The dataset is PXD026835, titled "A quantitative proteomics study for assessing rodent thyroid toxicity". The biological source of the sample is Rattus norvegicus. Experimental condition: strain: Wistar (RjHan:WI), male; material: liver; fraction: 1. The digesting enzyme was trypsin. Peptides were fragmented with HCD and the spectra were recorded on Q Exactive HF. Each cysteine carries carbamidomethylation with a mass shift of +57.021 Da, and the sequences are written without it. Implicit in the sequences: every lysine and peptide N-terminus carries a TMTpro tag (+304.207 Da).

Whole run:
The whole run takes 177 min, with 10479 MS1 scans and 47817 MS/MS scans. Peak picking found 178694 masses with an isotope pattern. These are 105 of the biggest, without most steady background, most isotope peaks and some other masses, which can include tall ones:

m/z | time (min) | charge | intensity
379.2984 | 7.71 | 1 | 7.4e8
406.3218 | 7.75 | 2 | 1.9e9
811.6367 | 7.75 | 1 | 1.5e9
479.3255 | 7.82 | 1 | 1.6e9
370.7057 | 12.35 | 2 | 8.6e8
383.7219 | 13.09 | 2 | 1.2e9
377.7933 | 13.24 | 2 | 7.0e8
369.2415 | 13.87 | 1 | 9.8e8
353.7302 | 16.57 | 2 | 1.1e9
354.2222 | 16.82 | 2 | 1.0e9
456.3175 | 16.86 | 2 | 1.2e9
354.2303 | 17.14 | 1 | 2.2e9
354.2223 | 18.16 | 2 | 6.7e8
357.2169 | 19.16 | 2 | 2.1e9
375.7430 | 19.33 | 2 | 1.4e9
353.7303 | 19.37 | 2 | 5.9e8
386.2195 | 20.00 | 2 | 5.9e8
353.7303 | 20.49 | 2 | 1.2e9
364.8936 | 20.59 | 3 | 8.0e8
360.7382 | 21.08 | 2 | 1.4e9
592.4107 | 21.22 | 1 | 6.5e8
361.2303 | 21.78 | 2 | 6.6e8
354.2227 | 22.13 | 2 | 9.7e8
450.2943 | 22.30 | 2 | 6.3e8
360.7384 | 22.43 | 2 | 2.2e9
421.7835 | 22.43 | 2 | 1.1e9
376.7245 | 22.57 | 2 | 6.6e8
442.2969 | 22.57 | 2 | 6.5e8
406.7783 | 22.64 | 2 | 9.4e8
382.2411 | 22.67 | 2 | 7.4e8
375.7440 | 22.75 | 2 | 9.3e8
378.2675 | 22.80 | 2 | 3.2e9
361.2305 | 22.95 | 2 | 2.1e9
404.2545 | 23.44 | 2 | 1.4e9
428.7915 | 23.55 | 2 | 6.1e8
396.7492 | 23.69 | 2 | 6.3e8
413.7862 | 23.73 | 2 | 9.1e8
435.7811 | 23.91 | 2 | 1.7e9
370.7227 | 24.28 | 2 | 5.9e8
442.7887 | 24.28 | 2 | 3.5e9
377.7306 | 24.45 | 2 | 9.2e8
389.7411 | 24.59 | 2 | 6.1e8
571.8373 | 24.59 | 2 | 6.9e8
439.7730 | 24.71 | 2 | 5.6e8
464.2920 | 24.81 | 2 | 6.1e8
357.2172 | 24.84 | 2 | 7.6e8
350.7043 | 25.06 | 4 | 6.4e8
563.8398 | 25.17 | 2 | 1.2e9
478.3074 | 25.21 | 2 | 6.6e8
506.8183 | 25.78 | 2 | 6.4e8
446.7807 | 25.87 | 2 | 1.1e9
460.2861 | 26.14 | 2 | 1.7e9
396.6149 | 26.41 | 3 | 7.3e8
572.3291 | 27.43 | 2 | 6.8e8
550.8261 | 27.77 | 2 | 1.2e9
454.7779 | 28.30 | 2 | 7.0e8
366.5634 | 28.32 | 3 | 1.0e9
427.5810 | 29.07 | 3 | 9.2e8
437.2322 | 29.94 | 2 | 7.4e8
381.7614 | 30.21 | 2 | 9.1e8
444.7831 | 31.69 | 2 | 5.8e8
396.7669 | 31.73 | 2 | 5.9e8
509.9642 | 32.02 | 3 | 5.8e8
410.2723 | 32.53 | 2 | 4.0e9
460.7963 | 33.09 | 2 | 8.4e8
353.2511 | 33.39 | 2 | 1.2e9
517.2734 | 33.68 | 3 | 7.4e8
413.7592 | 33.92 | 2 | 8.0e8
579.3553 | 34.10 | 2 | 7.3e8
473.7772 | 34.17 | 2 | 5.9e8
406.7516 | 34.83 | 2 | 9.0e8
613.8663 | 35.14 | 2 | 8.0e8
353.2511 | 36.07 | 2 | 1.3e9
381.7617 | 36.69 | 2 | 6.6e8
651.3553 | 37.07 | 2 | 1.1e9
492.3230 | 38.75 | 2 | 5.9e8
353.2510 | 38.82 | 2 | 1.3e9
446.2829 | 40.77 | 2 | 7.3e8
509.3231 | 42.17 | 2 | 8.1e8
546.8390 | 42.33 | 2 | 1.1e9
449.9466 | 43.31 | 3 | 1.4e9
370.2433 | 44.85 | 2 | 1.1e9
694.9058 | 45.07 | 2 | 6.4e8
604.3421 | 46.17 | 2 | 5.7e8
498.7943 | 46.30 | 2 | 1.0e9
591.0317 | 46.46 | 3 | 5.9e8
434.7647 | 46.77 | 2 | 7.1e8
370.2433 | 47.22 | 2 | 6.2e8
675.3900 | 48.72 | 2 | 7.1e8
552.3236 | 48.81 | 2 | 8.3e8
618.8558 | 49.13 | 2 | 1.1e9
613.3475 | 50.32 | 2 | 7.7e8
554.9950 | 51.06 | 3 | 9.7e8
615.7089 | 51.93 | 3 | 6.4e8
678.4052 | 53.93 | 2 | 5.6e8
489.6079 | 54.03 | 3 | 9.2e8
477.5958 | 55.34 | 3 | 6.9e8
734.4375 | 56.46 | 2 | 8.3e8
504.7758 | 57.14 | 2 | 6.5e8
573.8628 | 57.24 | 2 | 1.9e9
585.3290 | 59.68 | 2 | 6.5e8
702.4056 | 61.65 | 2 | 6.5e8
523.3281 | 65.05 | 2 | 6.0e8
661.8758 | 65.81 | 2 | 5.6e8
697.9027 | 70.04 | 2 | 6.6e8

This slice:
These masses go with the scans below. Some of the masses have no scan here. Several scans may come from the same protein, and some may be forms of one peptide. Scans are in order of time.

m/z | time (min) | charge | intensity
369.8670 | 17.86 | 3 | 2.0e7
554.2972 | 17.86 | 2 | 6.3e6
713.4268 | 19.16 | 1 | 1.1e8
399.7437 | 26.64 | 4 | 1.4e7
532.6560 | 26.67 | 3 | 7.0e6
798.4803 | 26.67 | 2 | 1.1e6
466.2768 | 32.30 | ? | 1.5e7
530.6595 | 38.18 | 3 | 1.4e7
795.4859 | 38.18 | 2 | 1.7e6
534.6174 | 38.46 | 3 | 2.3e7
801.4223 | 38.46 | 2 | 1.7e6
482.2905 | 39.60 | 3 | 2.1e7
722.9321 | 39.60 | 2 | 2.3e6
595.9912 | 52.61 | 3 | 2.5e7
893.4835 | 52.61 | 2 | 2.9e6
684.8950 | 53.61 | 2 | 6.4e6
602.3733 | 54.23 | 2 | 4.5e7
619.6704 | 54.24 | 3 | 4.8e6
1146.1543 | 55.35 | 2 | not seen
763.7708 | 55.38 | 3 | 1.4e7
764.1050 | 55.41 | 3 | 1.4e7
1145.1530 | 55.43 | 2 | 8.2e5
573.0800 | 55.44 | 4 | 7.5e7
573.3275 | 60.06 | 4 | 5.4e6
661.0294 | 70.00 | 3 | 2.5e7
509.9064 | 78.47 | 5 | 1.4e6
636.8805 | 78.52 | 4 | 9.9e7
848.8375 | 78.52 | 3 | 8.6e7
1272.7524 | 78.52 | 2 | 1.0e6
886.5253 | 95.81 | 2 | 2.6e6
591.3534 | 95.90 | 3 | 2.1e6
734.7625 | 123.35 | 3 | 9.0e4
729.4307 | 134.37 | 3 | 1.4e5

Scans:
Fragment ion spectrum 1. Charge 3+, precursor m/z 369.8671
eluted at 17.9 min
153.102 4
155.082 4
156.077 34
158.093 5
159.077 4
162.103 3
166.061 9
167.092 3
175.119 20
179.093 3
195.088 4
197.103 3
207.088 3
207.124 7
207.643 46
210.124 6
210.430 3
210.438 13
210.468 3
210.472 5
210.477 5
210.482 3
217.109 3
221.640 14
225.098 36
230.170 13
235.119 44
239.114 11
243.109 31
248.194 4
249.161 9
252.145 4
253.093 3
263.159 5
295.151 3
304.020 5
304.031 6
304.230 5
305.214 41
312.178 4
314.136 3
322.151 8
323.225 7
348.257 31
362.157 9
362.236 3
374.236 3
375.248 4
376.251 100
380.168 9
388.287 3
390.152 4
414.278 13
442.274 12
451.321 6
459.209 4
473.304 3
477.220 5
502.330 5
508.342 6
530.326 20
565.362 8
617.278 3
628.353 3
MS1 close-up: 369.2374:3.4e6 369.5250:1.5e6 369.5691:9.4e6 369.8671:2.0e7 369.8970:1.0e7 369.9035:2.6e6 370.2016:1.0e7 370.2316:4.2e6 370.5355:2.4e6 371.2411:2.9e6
Assignments: 156.08 y1+ +H, 243.11 y2+ +S, 380.17 y3+ +H, 477.22 y4+ +P, 239.11 y4++, 376.25 b1+ +A, 473.30 b2+ +P, 530.33 b3+ +G, 225.10 y2-H2O+, 362.16 y3-H2O+, 459.21 y4-H2O+, 617.28 y6-H2O+, 348.26 a1+, 502.33 a3+, 155.08 internal-PG, 159.08 internal-GT, 207.12 internal-PH-CO, 235.12 internal-PH, 322.15 internal-PHS, 305.21 whole tag
Sequence: APGTPHSH
Estimated probability: 0.99

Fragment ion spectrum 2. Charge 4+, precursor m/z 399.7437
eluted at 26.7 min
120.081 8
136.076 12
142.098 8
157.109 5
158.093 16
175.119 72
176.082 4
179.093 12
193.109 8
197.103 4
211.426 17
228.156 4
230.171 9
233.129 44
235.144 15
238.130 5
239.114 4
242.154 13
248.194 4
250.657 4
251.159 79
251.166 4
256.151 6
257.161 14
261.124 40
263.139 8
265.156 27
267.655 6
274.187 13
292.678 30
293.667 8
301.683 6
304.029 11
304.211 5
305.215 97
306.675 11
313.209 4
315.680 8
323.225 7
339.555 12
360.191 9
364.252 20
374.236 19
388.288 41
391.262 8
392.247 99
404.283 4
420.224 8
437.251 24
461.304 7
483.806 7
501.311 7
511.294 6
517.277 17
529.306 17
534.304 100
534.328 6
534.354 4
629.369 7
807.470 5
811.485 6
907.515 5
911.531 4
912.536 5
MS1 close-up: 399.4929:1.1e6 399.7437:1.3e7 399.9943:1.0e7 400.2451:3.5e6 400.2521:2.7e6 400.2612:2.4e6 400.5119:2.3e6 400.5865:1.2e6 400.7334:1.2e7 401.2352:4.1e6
Assignments: 175.12 y1+ +R, 274.19 y2+ +V, 437.25 y3+ +Y, 534.30 y4+ +P, 267.66 y4++, 483.81 y5++ +K, 534.33 y6++ +T, 392.25 b1+ +S, 529.31 b2+ +H, 265.16 b2++, 315.68 b3++ +T, 157.11 y1-H2O+, 158.09 y1-NH3+, 257.16 y2-NH3+, 420.22 y3-NH3+, 517.28 y4-NH3+, 511.29 b2-H2O+, 256.15 b2-H2O++, 306.68 b3-H2O++, 364.25 a1+, 501.31 a2+, 233.13 internal-PY-CO, 235.14 internal-YV-CO, 239.11 internal-HT, 261.12 internal-PY, 263.14 internal-YV, 360.19 internal-PYV, 534.35 internal-TK, 136.08 imm Y, 305.22 whole tag
Sequence: SHTKPYVR
Estimated probability: 0.99

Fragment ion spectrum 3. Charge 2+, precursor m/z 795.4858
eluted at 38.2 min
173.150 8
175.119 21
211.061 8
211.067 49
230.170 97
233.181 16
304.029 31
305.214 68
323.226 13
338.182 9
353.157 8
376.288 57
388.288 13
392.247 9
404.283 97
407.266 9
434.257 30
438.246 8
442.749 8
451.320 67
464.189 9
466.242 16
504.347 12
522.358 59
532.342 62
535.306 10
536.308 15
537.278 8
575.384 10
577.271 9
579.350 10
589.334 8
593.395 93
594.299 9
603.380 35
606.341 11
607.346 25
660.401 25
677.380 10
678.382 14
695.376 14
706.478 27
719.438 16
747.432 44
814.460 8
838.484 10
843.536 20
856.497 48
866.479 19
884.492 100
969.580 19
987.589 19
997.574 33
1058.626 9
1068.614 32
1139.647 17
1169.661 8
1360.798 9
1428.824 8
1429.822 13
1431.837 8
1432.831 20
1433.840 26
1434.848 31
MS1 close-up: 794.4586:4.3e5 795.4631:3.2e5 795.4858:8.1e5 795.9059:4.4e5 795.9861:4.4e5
Assignments: 451.32 y1+ +K, 522.36 y2+ +A, 593.40 y3+ +A, 706.48 y4+ +I, 843.54 y5+ +H, 987.59 y7+ +GS, 1058.63 y8+ +A, 404.28 b1+ +V, 532.34 b2+ +Q, 603.38 b3+ +A, 660.40 b4+ +G, 747.43 b5+ +S, 884.49 b6+ +H, 442.75 b6++, 997.57 b7+ +I, 1068.61 b8+ +A, 1139.65 b9+ +A, 969.58 y7-H2O+, 1169.66 y9-NH3+, 866.48 b6-H2O+, 376.29 a1+, 504.35 a2+, 575.38 a3+, 719.44 a5+, 856.50 a6+, 338.18 internal-SHI, 353.16 internal-AGSH, 305.21 whole tag
Sequence: VQAGSHIAAK
Estimated probability: 0.99

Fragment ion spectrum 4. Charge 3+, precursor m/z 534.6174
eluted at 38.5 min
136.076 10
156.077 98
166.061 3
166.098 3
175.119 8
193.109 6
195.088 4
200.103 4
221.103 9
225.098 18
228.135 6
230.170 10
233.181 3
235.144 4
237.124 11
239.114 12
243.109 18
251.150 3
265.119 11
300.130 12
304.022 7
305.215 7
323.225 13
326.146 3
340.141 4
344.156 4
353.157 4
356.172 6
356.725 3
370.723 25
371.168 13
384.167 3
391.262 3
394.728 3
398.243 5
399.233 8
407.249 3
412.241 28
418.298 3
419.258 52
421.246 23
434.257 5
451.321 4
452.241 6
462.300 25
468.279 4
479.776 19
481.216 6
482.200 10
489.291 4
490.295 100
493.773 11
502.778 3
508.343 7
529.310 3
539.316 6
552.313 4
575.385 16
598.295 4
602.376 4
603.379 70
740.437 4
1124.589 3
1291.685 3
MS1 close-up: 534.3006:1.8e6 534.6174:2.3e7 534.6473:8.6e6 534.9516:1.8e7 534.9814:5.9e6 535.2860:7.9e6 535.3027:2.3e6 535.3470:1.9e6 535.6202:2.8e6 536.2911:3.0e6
Assignments: 156.08 y1+ +H, 243.11 y2+ +S, 300.13 y3+ +G, 371.17 y4+ +A, 598.30 y6+ +VQ, 419.26 b1+ +N, 490.30 b2+ +A, 603.38 b3+ +I, 740.44 b4+ +H, 370.72 b4++, 421.25 b5++ +T, 502.78 b6++ +Y, 552.31 b7++ +V, 225.10 y2-H2O+, 353.16 y4-H2O+, 481.22 y5-H2O+, 482.20 y5-NH3+, 412.24 b5-H2O++, 493.77 b6-H2O++, 391.26 a1+, 462.30 a2+, 575.39 a3+, 200.10 internal-QA, 221.10 internal-HT-H2O, 228.14 internal-VQ, 237.12 internal-TY-CO, 239.11 internal-HT, 251.15 internal-IH, 265.12 internal-TY, 344.16 internal-QAGS, 136.08 imm Y, 305.22 whole tag
Sequence: NAIHTYVQAGSH
Estimated probability: 0.99

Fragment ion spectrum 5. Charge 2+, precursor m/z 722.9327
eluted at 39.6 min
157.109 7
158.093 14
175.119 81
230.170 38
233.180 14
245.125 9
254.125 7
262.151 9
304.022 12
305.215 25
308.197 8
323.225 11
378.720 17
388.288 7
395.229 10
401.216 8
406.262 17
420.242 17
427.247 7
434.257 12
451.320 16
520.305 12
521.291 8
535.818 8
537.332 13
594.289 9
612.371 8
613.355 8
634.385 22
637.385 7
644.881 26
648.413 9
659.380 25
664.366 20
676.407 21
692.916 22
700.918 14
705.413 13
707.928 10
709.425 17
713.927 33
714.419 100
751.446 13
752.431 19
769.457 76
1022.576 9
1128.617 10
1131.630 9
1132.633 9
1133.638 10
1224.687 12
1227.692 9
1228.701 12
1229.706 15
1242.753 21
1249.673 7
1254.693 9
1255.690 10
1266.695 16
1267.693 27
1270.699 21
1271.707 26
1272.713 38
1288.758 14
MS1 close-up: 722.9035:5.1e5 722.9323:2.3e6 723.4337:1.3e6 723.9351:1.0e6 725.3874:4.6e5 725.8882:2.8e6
Assignments: 175.12 y1+ +R, 262.15 y2+ +S, 769.46 y7+, 406.26 b1+ +T, 520.31 b2+ +N, 676.41 b3+ +R, 535.82 b7++, 157.11 y1-H2O+, 158.09 y1-NH3+, 245.13 y2-NH3+, 751.45 y7-H2O+, 752.43 y7-NH3+, 1022.58 y9-NH3+, 659.38 b3-NH3+, 427.25 b5-NH3++, 648.41 a3+, 713.93 parent-H2O++, 714.42 parent-NH3++, 308.20 internal-PPL, 395.23 internal-PPLS, 305.22 whole tag
Sequence: TNRPPLSLSR
Estimated probability: 0.99

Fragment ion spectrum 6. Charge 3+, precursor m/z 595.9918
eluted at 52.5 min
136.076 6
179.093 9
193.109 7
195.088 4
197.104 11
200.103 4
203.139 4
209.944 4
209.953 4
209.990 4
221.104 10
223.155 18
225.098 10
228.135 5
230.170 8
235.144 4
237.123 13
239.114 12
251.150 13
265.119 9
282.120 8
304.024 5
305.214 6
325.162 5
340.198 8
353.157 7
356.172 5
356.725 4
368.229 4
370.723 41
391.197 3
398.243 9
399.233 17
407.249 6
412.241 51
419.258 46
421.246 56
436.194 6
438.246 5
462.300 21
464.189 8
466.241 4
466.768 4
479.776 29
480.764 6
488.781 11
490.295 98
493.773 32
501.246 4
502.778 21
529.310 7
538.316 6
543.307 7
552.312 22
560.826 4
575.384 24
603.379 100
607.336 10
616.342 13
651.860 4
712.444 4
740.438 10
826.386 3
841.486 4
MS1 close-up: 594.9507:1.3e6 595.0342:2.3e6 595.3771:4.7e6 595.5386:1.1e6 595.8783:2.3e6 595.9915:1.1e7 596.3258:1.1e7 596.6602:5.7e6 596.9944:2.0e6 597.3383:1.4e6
Against scan 4, the neutral mass is about 184.12 Da heavier. Shared peaks include scan 4's b1+, b2+, b3+, b4+, b4++, b5++, b6++ and b7++. Shifted by that mass: that scan's y1+ to 340.20 (y3+ here).
Assignments: 203.14 y2+ +IA, 340.20 y3+ +H, 419.26 b1+ +N, 490.30 b2+ +A, 603.38 b3+ +I, 740.44 b4+ +H, 370.72 b4++, 841.49 b5+ +T, 421.25 b5++, 502.78 b6++ +Y, 552.31 b7++ +V, 616.34 b8++ +Q, 651.86 b9++ +A, 466.24 y5-H2O+, 412.24 b5-H2O++, 493.77 b6-H2O++, 543.31 b7-H2O++, 607.34 b8-H2O++, 462.30 a2+, 575.38 a3+, 712.44 a4+, 197.10 internal-SH-CO, 200.10 internal-QA, 221.10 internal-HT-H2O, 223.16 internal-IH-CO, 225.10 internal-SH, 228.14 internal-VQ, 237.12 internal-TY-CO, 239.11 internal-HT, 251.15 internal-IH, 265.12 internal-TY, 282.12 internal-GSH, 353.16 internal-AGSH, 391.20 internal-YVQ, 501.25 internal-HTYV, 136.08 imm Y, 305.21 whole tag
Sequence: NAIHTYVQAGSHIA
Estimated probability: 0.99

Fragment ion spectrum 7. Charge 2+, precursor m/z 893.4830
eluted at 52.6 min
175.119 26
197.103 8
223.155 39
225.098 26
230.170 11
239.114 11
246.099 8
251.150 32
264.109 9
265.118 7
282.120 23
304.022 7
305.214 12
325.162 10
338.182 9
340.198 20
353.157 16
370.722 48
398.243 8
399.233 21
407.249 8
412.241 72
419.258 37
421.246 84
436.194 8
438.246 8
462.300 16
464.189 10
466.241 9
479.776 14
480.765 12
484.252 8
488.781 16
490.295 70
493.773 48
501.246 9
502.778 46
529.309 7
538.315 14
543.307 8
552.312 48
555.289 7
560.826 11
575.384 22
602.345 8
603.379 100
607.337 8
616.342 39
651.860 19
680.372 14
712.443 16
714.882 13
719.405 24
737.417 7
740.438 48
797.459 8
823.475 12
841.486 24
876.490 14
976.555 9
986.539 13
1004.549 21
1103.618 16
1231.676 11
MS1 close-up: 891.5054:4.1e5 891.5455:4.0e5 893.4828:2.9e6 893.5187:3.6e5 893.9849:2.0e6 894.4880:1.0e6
Same neutral mass as scan 6, at another charge and at about the same time. Recurring here: scan 6's b2+, b3+, b4+, b5+, b7++, b8++, b9++ and y3+.
Assignments: 340.20 y3+ +HIA, 484.25 y5+ +GS, 555.29 y6+ +A, 419.26 b1+ +N, 490.30 b2+ +A, 603.38 b3+ +I, 740.44 b4+ +H, 841.49 b5+ +T, 1004.55 b6+ +Y, 1103.62 b7+ +V, 552.31 b7++, 1231.68 b8+ +Q, 616.34 b8++, 651.86 b9++ +A, 680.37 b10++ +G, 466.24 y5-H2O+, 823.48 b5-H2O+, 986.54 b6-H2O+, 543.31 b7-H2O++, 607.34 b8-H2O++, 714.88 b11-H2O++, 462.30 a2+, 575.38 a3+, 712.44 a4+, 976.56 a6+, 197.10 internal-SH-CO, 223.16 internal-IH-CO, 225.10 internal-SH, 239.11 internal-HT, 251.15 internal-IH, 264.11 internal-GSH-H2O, 265.12 internal-TY, 282.12 internal-GSH, 338.18 internal-SHI, 353.16 internal-AGSH, 501.25 internal-HTYV, 305.21 whole tag
Sequence: NAIHTYVQAGSHIA
Estimated probability: 0.99

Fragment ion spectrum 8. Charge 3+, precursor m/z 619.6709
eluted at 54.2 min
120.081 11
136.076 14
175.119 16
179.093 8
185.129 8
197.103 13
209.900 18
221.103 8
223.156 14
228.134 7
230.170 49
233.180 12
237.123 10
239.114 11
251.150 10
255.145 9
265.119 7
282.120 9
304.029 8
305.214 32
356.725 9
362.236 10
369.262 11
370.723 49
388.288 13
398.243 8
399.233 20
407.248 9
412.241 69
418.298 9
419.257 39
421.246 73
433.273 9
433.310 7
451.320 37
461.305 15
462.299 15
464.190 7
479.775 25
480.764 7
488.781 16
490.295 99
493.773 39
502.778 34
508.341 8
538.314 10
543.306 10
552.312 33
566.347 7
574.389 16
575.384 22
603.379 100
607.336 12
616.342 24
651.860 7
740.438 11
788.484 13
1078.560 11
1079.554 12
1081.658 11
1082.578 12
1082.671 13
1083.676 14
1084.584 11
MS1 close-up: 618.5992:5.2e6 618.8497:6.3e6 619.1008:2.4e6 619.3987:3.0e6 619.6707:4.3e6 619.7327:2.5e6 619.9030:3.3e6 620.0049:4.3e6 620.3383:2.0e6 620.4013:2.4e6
Compared with scan 6, this peptide measures about 71.04 Da heavier. Shared peaks include that scan's b3+, b4+, b4++, b5++, b6++, b7++, b8++ and b9++.
Assignments: 419.26 b1+ +N, 490.30 b2+ +A, 603.38 b3+ +I, 740.44 b4+ +H, 370.72 b4++, 421.25 b5++ +T, 502.78 b6++ +Y, 552.31 b7++ +V, 616.34 b8++ +Q, 651.86 b9++ +A, 412.24 b5-H2O++, 493.77 b6-H2O++, 543.31 b7-H2O++, 607.34 b8-H2O++, 462.30 a2+, 575.38 a3+, 185.13 internal-AI, 221.10 internal-HT-H2O, 223.16 internal-IH-CO, 228.13 internal-VQ, 237.12 internal-TY-CO, 239.11 internal-HT, 251.15 internal-IH, 265.12 internal-TY, 282.12 internal-GSH, 136.08 imm Y, 305.21 whole tag
Sequence: NAIHTYVQAGSHIAA
Estimated probability: 0.99

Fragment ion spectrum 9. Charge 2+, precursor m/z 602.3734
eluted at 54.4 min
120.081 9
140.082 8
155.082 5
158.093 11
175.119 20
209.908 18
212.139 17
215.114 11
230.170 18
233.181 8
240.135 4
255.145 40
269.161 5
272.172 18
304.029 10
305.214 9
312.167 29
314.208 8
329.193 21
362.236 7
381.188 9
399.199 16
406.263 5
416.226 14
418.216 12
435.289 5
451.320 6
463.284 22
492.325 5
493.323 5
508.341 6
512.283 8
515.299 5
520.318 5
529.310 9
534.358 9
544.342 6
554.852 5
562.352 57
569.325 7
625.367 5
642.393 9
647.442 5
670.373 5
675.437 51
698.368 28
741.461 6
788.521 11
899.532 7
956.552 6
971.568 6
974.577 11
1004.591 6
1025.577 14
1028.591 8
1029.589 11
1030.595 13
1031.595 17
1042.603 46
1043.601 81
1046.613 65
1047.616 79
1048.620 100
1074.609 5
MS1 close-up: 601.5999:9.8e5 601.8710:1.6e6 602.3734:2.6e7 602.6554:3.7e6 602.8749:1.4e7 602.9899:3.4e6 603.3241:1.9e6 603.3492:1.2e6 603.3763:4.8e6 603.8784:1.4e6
Assignments: 175.12 y1+ +R, 272.17 y2+ +P, 329.19 y3+ +G, 416.23 y4+ +S, 529.31 y5+ +L, 642.39 y6+ +L, 741.46 y7+ +V, 362.24 b1+ +G, 463.28 b2+ +T, 562.35 b3+ +V, 675.44 b4+ +L, 788.52 b5+ +L, 158.09 y1-NH3+, 255.15 y2-NH3+, 312.17 y3-NH3+, 399.20 y4-NH3+, 512.28 y5-NH3+, 625.37 y6-NH3+, 544.34 b3-H2O+, 435.29 a2+, 534.36 a3+, 647.44 a4+, 314.21 internal-TVL, 305.21 whole tag
Sequence: GTVLLSGPR
Estimated probability: 0.99

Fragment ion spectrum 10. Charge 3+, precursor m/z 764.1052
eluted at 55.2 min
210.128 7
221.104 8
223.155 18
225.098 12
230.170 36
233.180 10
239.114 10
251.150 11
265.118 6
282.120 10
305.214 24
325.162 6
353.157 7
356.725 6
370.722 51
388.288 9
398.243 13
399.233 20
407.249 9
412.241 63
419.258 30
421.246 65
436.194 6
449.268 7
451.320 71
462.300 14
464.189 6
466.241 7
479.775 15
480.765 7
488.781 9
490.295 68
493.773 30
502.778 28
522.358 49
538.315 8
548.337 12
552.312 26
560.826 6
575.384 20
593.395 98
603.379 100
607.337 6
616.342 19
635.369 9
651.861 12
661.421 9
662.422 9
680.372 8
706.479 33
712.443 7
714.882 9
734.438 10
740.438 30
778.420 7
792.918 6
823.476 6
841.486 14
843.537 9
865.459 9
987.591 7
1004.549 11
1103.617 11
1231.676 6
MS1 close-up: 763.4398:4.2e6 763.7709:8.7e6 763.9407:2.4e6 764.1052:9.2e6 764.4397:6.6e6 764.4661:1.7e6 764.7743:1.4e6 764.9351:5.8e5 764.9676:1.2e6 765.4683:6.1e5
Assignments: 451.32 y1+ +K, 522.36 y2+ +A, 593.40 y3+ +A, 706.48 y4+ +I, 843.54 y5+ +H, 987.59 y7+ +GS, 419.26 b1+ +N, 490.30 b2+ +A, 603.38 b3+ +I, 740.44 b4+ +H, 370.72 b4++, 841.49 b5+ +T, 421.25 b5++, 1004.55 b6+ +Y, 502.78 b6++, 1103.62 b7+ +V, 552.31 b7++, 1231.68 b8+ +Q, 616.34 b8++, 651.86 b9++ +A, 680.37 b10++ +G, 823.48 b5-H2O+, 412.24 b5-H2O++, 493.77 b6-H2O++, 607.34 b8-H2O++, 714.88 b11-H2O++, 462.30 a2+, 575.38 a3+, 712.44 a4+, 221.10 internal-HT-H2O, 223.16 internal-IH-CO, 225.10 internal-SH, 239.11 internal-HT, 251.15 internal-IH, 265.12 internal-TY, 282.12 internal-GSH, 353.16 internal-AGSH, 305.21 whole tag
Sequence: NAIHTYVQAGSHIAAK picked at isotope +1
Estimated probability: 0.99

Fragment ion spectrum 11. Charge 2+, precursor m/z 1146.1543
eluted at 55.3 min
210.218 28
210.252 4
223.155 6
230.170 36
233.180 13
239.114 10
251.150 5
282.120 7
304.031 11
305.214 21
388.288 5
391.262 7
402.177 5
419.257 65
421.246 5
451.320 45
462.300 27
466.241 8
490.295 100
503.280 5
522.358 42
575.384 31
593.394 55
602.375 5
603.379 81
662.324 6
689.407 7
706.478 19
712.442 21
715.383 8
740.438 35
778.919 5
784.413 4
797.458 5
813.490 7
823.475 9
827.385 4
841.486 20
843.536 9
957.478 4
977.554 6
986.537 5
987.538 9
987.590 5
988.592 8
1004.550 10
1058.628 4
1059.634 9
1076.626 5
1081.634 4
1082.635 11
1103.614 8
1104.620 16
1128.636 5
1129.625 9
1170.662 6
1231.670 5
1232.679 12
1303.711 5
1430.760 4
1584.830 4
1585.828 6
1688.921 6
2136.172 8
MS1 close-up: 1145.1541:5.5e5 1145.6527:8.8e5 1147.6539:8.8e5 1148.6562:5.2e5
Assignments: 451.32 y1+ +K, 522.36 y2+ +A, 593.39 y3+ +A, 706.48 y4+ +I, 843.54 y5+ +H, 987.59 y7+ +GS, 1058.63 y8+ +A, 419.26 b1+ +N, 490.30 b2+ +A, 603.38 b3+ +I, 740.44 b4+ +H, 841.49 b5+ +T, 1004.55 b6+ +Y, 1103.61 b7+ +V, 1231.67 b8+ +Q, 823.48 b5-H2O+, 986.54 b6-H2O+, 391.26 a1+, 462.30 a2+, 575.38 a3+, 712.44 a4+, 813.49 a5+, 223.16 internal-IH-CO, 239.11 internal-HT, 251.15 internal-IH, 282.12 internal-GSH, 402.18 internal-HTY, 305.21 whole tag, 987.54 b6-H2O+ isotope, 988.59 y7+ isotope, 1059.63 y8+ isotope, 1104.62 b7+ isotope, 1232.68 b8+ isotope
Sequence: NAIHTYVQAGSHIAAK picked at isotope +2
Estimated probability: 0.98

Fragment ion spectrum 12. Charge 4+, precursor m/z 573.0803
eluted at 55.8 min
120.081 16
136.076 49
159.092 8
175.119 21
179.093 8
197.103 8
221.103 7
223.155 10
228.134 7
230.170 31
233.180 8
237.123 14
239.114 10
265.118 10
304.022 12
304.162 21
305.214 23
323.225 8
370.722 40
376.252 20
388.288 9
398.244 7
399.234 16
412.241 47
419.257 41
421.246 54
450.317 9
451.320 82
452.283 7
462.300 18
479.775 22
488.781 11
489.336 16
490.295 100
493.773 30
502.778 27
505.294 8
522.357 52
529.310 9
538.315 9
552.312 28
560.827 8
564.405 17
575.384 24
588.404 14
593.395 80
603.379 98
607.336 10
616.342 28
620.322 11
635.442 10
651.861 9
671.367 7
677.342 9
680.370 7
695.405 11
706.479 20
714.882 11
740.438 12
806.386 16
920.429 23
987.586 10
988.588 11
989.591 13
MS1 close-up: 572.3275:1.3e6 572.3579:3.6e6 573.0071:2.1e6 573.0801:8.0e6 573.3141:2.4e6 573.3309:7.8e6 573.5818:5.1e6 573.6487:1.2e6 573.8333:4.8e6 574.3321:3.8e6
Compared with scan 8, this peptide measures about 432.30 Da heavier. Shared peaks include scan 8's b3+, b4+, b4++, b5++, b6++, b7++, b8++ and b9++.
Assignments: 451.32 y1+ +K, 522.36 y2+ +A, 593.40 y3+ +A, 706.48 y4+ +I, 987.59 y7+ +GSH, 419.26 b1+ +N, 490.30 b2+ +A, 603.38 b3+ +I, 740.44 b4+ +H, 370.72 b4++, 421.25 b5++ +T, 502.78 b6++ +Y, 552.31 b7++ +V, 616.34 b8++ +Q, 651.86 b9++ +A, 680.37 b10++ +G, 412.24 b5-H2O++, 493.77 b6-H2O++, 607.34 b8-H2O++, 671.37 b10-H2O++, 714.88 b11-H2O++, 462.30 a2+, 575.38 a3+, 221.10 internal-HT-H2O, 228.13 internal-VQ, 237.12 internal-TY-CO, 239.11 internal-HT, 265.12 internal-TY, 136.08 imm Y, 305.21 whole tag, 988.59 y7+ isotope, 989.59 y7+ 2nd isotope
Sequence: NAIHTYVQAGSHIAAK
Estimated probability: 0.99

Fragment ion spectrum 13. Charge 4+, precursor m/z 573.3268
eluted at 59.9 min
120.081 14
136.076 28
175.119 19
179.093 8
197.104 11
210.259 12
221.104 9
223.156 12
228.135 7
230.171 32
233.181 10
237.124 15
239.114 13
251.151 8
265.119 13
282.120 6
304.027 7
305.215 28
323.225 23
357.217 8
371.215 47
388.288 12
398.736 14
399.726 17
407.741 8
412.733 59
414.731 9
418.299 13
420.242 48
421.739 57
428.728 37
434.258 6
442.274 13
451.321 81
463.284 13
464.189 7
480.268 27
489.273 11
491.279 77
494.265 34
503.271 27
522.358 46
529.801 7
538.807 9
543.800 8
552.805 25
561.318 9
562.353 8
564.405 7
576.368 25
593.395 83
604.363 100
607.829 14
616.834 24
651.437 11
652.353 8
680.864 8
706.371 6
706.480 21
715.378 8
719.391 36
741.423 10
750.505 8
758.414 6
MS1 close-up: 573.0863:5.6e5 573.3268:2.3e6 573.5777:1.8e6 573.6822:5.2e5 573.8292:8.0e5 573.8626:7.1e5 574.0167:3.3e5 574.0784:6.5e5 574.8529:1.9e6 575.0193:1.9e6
Compared with scan 12, the neutral mass is about 0.99 Da heavier. Recurring here: scan 12's y1+, y2+, y3+ and y4+. Moved by the same mass, divided by the ion's charge: scan 12's b1+ to 420.24, b2+ to 491.28, b3+ to 604.36, b4+ to 741.42, b4++ to 371.22.
Assignments: 451.32 y1+ +K, 522.36 y2+ +A, 593.40 y3+ +A, 706.48 y4+ +I, 420.24 b1+ +N[Deamidated], 491.28 b2+ +A, 604.36 b3+ +I, 741.42 b4+ +H, 371.22 b4++, 421.74 b5++ +T, 503.27 b6++ +Y, 552.81 b7++ +V, 616.83 b8++ +Q, 652.35 b9++ +A, 680.86 b10++ +G, 412.73 b5-H2O++, 494.27 b6-H2O++, 543.80 b7-H2O++, 607.83 b8-H2O++, 715.38 b11-H2O++, 463.28 a2+, 576.37 a3+, 221.10 internal-HT-H2O, 223.16 internal-IH-CO, 228.14 internal-VQ, 237.12 internal-TY-CO, 239.11 internal-HT, 251.15 internal-IH, 265.12 internal-TY, 282.12 internal-GSH, 136.08 imm Y, 305.22 whole tag
Sequence: N[Deamidated]AIHTYVQAGSHIAAK
Estimated probability: 0.99

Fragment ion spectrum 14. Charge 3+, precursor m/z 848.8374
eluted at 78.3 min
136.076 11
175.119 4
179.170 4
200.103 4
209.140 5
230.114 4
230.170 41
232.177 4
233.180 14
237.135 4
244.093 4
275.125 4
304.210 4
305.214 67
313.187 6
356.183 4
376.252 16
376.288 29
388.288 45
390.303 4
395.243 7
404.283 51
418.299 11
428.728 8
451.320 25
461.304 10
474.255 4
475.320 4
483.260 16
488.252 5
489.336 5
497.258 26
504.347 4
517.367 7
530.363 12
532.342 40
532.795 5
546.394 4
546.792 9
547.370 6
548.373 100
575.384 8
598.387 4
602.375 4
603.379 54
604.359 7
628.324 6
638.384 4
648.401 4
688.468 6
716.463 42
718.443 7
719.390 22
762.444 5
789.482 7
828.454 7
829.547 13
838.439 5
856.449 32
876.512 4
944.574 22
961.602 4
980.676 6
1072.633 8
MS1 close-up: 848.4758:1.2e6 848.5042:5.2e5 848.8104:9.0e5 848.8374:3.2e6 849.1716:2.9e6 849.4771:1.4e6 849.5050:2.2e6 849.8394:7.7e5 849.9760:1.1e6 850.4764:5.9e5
Assignments: 451.32 y1+ +K, 548.37 y2+ +P, 980.68 y3+ +K, 598.39 y5++ +SQ, 404.28 b1+ +V, 532.34 b2+ +Q, 603.38 b3+ +A, 716.46 b4+ +L, 829.55 b5+ +L, 944.57 b6+ +D, 1072.63 b7+ +Q, 530.36 y2-H2O+, 376.29 a1+, 504.35 a2+, 575.38 a3+, 688.47 a4+, 200.10 internal-QA, 244.09 internal-DQ, 313.19 internal-QAL, 648.40 internal-SQK, 762.44 internal-NSQK, 136.08 imm Y, 305.21 whole tag
Sequence: VQALLDQYNSQKPK
Estimated probability: 0.99

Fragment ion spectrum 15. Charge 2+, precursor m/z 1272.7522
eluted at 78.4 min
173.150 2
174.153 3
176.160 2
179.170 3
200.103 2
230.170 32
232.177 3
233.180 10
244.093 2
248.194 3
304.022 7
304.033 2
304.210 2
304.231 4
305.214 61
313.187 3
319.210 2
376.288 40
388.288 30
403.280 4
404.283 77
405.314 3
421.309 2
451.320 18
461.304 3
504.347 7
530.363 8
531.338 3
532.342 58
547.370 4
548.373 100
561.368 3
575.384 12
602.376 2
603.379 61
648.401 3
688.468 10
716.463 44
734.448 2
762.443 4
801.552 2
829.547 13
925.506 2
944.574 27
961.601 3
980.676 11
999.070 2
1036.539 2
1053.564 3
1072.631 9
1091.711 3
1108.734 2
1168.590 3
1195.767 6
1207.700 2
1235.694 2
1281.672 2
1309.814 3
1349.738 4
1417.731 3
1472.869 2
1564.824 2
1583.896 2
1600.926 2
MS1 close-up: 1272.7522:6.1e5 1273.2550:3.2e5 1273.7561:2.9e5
Same neutral mass as scan 14, in a different charge state and at about the same time. Shared peaks include scan 14's b3+, b4+, b5+, b6+, b7+, y1+, y2+ and y3+.
Assignments: 451.32 y1+ +K, 548.37 y2+ +P, 980.68 y3+ +K, 1108.73 y4+ +Q, 1195.77 y5+ +S, 1309.81 y6+ +N, 1472.87 y7+ +Y, 1600.93 y8+ +Q, 404.28 b1+ +V, 532.34 b2+ +Q, 603.38 b3+ +A, 716.46 b4+ +L, 829.55 b5+ +L, 944.57 b6+ +D, 1072.63 b7+ +Q, 1235.69 b8+ +Y, 1349.74 b9+ +N, 1564.82 b11+ +SQ, 999.07 b12++ +K, 530.36 y2-H2O+, 1091.71 y4-NH3+, 1583.90 y8-NH3+, 376.29 a1+, 504.35 a2+, 575.38 a3+, 688.47 a4+, 801.55 a5+, 1207.70 a8+, 200.10 internal-QA, 244.09 internal-DQ, 313.19 internal-QAL, 561.37 internal-QK, 648.40 internal-SQK, 762.44 internal-NSQK, 305.21 whole tag
Sequence: VQALLDQYNSQKPK
Estimated probability: 0.99

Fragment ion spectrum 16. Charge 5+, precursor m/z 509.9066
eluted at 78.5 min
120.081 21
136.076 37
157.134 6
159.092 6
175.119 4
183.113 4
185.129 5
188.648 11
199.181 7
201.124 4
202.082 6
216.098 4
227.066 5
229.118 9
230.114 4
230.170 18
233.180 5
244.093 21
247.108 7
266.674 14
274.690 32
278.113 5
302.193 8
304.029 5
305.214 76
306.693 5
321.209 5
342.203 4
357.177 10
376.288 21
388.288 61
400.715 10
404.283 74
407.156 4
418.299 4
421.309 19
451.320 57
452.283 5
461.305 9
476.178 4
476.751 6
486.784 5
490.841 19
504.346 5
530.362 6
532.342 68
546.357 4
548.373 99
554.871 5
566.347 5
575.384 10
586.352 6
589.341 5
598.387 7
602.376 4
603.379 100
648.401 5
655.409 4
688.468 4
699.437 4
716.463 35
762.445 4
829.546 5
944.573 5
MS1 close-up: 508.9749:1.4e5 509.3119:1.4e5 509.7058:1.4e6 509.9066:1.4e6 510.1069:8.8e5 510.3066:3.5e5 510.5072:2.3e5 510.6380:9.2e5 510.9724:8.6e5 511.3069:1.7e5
Assignments: 451.32 y1+ +K, 548.37 y2+ +P, 274.69 y2++, 490.84 y3++ +K, 554.87 y4++ +Q, 598.39 y5++ +S, 655.41 y6++ +N, 404.28 b1+ +V, 532.34 b2+ +Q, 603.38 b3+ +A, 716.46 b4+ +L, 829.55 b5+ +L, 944.57 b6+ +D, 530.36 y2-H2O+, 546.36 y4-NH3++, 586.35 b3-NH3+, 699.44 b4-NH3+, 376.29 a1+, 504.35 a2+, 575.38 a3+, 688.47 a4+, 157.13 internal-AL-CO, 185.13 internal-AL, 201.12 internal-LD-CO, 202.08 internal-NS, 216.10 internal-SQ, 229.12 internal-LD, 244.09 internal-DQ, 278.11 internal-YN, 342.20 internal-LLD, 357.18 internal-LDQ, 407.16 internal-DQY, 648.40 internal-SQK, 762.45 internal-NSQK, 136.08 imm Y, 305.21 whole tag
Sequence: VQALLDQYNSQKPK picked at isotope +1
Estimated probability: 0.99

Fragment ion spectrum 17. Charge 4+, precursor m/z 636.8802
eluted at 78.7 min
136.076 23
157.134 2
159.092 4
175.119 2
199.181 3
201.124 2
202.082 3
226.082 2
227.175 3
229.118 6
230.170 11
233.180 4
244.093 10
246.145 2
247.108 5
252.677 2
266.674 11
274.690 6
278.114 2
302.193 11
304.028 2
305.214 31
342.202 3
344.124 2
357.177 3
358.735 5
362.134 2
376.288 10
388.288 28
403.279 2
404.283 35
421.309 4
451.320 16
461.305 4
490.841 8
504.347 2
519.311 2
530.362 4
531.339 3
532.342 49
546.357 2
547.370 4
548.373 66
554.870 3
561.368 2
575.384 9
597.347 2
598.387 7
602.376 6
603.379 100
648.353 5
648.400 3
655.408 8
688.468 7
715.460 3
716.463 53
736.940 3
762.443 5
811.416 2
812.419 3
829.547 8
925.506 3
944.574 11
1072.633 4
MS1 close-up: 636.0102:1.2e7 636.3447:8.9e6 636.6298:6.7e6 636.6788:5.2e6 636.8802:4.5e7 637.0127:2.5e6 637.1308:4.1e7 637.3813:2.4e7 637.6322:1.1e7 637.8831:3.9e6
The same neutral mass as scan 14, in a different charge state and at about the same time. Shared peaks include that scan's b3+, b4+, b5+, b6+, b7+, y1+, y2+ and y5++.
Assignments: 451.32 y1+ +K, 548.37 y2+ +P, 274.69 y2++, 490.84 y3++ +K, 554.87 y4++ +Q, 598.39 y5++ +S, 655.41 y6++ +N, 736.94 y7++ +Y, 404.28 b1+ +V, 532.34 b2+ +Q, 603.38 b3+ +A, 716.46 b4+ +L, 829.55 b5+ +L, 944.57 b6+ +D, 1072.63 b7+ +Q, 530.36 y2-H2O+, 546.36 y4-NH3++, 376.29 a1+, 504.35 a2+, 575.38 a3+, 688.47 a4+, 199.18 internal-LL-CO, 201.12 internal-LD-CO, 202.08 internal-NS, 227.18 internal-LL, 229.12 internal-LD, 244.09 internal-DQ, 278.11 internal-YN, 342.20 internal-LLD, 357.18 internal-LDQ, 561.37 internal-QK, 648.40 internal-SQK, 762.44 internal-NSQK, 136.08 imm Y, 305.21 whole tag
Sequence: VQALLDQYNSQKPK
Estimated probability: 0.99

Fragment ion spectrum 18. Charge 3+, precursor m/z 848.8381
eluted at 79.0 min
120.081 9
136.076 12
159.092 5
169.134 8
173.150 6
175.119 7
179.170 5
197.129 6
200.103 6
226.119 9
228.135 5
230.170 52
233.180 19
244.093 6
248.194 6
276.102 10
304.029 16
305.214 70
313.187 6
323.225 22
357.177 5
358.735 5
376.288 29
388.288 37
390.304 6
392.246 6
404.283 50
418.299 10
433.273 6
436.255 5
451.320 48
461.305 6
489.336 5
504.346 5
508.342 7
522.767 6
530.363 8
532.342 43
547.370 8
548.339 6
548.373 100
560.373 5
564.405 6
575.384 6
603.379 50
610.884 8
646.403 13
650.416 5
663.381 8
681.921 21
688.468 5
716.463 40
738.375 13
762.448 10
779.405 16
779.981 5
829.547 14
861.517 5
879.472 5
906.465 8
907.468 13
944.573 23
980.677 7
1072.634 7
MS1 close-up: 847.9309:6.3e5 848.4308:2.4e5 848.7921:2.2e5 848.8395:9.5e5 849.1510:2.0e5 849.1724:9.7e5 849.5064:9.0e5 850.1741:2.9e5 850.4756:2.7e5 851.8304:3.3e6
Same neutral mass as scan 17, in a different charge state and at about the same time. Shared peaks include that scan's b2+, b3+, b4+, b5+, b6+, b7+, y1+ and y2+.
Assignments: 451.32 y1+ +K, 548.37 y2+ +P, 980.68 y3+ +K, 404.28 b1+ +V, 532.34 b2+ +Q, 603.38 b3+ +A, 716.46 b4+ +L, 829.55 b5+ +L, 944.57 b6+ +D, 1072.63 b7+ +Q, 530.36 y2-H2O+, 646.40 y6-H2O++, 376.29 a1+, 504.35 a2+, 575.38 a3+, 688.47 a4+, 200.10 internal-QA, 244.09 internal-DQ, 313.19 internal-QAL, 357.18 internal-LDQ, 762.45 internal-NSQK, 136.08 imm Y, 305.21 whole tag
Sequence: VQALLDQYNSQKPK
Estimated probability: 0.99

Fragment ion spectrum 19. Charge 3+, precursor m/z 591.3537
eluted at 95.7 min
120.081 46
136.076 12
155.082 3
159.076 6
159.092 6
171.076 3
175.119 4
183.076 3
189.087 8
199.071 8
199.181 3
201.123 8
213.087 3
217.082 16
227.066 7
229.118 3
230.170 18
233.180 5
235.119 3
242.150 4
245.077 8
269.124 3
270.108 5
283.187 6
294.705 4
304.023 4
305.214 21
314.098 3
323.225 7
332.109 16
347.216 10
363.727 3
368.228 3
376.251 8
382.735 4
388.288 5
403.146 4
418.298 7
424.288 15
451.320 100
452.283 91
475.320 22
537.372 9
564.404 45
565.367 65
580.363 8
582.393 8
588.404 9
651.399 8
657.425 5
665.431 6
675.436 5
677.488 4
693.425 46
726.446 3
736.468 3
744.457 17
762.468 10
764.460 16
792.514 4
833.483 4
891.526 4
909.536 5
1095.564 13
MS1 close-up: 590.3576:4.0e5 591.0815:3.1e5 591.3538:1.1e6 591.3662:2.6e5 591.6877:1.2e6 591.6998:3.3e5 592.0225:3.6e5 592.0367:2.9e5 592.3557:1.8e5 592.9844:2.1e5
Assignments: 451.32 y1+ +K, 564.40 y2+ +L, 677.49 y3+ +L, 792.51 y4+ +D, 452.28 b1+ +F, 565.37 b2+ +I, 693.43 b3+ +Q, 764.46 b4+ +A, 1095.56 b7+ +SED, 833.48 b5-H2O+, 424.29 a1+, 537.37 a2+, 665.43 a3+, 736.47 a4+, 159.08 internal-AS, 189.09 internal-SE-CO, 199.07 internal-SE-H2O, 201.12 internal-DL-CO, 217.08 internal-SE, 227.07 internal-ED-H2O, 229.12 internal-DL, 242.15 internal-IQ, 245.08 internal-ED, 314.10 internal-SED-H2O, 332.11 internal-SED, 403.15 internal-ASED, 120.08 imm F, 305.21 whole tag
Sequence: FIQASEDLLK
Estimated probability: 0.99

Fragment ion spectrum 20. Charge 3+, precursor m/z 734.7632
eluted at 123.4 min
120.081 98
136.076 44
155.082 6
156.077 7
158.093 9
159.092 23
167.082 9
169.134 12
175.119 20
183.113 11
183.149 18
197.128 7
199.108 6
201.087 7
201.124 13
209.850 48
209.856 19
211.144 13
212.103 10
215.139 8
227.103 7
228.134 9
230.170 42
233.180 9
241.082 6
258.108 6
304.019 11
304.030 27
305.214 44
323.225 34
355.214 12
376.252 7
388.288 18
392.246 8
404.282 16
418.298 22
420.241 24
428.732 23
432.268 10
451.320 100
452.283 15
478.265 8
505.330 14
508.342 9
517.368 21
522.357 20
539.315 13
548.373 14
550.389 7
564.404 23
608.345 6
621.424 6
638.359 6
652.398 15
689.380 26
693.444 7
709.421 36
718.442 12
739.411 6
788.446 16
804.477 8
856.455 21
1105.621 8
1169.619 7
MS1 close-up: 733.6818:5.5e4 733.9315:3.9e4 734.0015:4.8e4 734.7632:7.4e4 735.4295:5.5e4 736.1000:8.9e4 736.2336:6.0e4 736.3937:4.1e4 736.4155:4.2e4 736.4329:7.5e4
Assignments: 451.32 y1+ +K, 564.40 y2+ +L, 693.44 y3+ +E, 392.25 b1+ +S, 539.32 b2+ +F, 652.40 b3+ +L, 709.42 b4+ +G, 856.46 b5+ +M[Oxidation], 1169.62 b8+ +VVD, 804.48 y4-NH3+, 1105.62 b8-CH4SO+, 120.08 imm F, 305.21 whole tag
Sequence: SFLGM[Oxidation]VVDIVQELK
Estimated probability: 0.99

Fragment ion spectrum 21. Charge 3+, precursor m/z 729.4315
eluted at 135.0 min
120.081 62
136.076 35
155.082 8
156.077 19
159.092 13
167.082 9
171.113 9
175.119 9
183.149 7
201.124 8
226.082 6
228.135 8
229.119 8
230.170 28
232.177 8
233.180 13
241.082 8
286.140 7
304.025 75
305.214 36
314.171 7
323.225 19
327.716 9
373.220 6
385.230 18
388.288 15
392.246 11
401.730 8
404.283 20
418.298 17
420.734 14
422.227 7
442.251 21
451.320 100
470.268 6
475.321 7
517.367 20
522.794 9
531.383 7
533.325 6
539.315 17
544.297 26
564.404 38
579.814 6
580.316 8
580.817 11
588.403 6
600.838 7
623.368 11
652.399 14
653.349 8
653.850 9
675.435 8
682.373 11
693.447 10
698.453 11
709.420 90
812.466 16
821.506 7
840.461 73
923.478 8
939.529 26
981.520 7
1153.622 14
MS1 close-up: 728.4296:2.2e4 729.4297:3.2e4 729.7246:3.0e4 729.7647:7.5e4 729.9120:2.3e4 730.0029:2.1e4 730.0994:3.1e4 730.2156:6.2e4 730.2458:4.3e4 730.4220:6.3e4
Compared with scan 20, the neutral mass is about 16.00 Da lighter. Shared peaks include scan 20's b1+, b2+, b3+, b4+, y1+, y2+ and y3+. Moved by the same mass: that scan's b5+ to 840.46, b8+ to 1153.62.
Assignments: 451.32 y1+ +K, 564.40 y2+ +L, 693.45 y3+ +E, 821.51 y4+ +Q, 392.25 b1+ +S, 539.32 b2+ +F, 652.40 b3+ +L, 709.42 b4+ +G, 840.46 b5+ +M, 939.53 b6+ +V, 1153.62 b8+ +VD, 675.44 y3-H2O+, 812.47 a5+, 171.11 internal-LG, 201.12 internal-DI-CO, 228.14 internal-VQ, 229.12 internal-DI, 314.17 internal-VVD, 120.08 imm F, 305.21 whole tag
Sequence: SFLGMVVDIVQELK
Estimated probability: 0.99

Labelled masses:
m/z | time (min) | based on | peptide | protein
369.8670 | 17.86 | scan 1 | APGTPHSH | Rpl18
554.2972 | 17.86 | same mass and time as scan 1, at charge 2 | APGTPHSH | Rpl18
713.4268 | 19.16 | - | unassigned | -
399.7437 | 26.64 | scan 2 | SHTKPYVR | Rpl18
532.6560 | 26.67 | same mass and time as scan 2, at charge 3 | SHTKPYVR | Rpl18
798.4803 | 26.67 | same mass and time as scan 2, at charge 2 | SHTKPYVR | Rpl18
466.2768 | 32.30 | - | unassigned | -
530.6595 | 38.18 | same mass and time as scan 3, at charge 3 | VQAGSHIAAK | Cat
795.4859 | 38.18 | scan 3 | VQAGSHIAAK | Cat
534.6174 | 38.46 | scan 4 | NAIHTYVQAGSH | Cat
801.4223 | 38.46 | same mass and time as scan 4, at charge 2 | NAIHTYVQAGSH | Cat
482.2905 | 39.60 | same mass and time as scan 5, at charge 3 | TNRPPLSLSR | Rpl18
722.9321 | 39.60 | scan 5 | TNRPPLSLSR | Rpl18
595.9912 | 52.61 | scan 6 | NAIHTYVQAGSHIA | Cat
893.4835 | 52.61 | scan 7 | NAIHTYVQAGSHIA | Cat
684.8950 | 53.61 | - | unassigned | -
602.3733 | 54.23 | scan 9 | GTVLLSGPR | Rpl18
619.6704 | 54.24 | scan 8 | NAIHTYVQAGSHIAA | Cat
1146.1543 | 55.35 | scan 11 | NAIHTYVQAGSHIAAK picked at isotope +2 | Cat
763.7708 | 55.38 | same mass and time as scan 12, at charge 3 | NAIHTYVQAGSHIAAK | Cat
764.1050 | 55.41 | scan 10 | NAIHTYVQAGSHIAAK picked at isotope +1 | Cat
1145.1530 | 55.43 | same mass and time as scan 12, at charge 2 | NAIHTYVQAGSHIAAK | Cat
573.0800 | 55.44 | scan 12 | NAIHTYVQAGSHIAAK | Cat
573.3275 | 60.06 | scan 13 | N[Deamidated]AIHTYVQAGSHIAAK | Cat
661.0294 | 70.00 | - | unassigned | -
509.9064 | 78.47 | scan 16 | VQALLDQYNSQKPK picked at isotope +1 | Cat
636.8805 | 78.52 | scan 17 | VQALLDQYNSQKPK | Cat
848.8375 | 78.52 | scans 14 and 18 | VQALLDQYNSQKPK | Cat
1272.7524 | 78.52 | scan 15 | VQALLDQYNSQKPK | Cat
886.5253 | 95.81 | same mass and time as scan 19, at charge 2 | FIQASEDLLK | Nme1
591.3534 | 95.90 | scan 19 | FIQASEDLLK | Nme1
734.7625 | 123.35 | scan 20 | SFLGM[Oxidation]VVDIVQELK | Pdxk
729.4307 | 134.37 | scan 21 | SFLGMVVDIVQELK | Pdxk

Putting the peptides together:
- Scans 1, 2, 5 and 9: 4 peptides of Large ribosomal subunit protein eL18 (Rpl18, P12001). These scans cover residues 56-65, 135-143 and 155-168 of its 188 residues.
- Scans 3, 4, 6, 7, 8, 10, 11, 12, 13, 14, 15, 16, 17 and 18: 6 peptides of Catalase (Cat, P04762). These scans cover residues 493-522 of its 527 residues.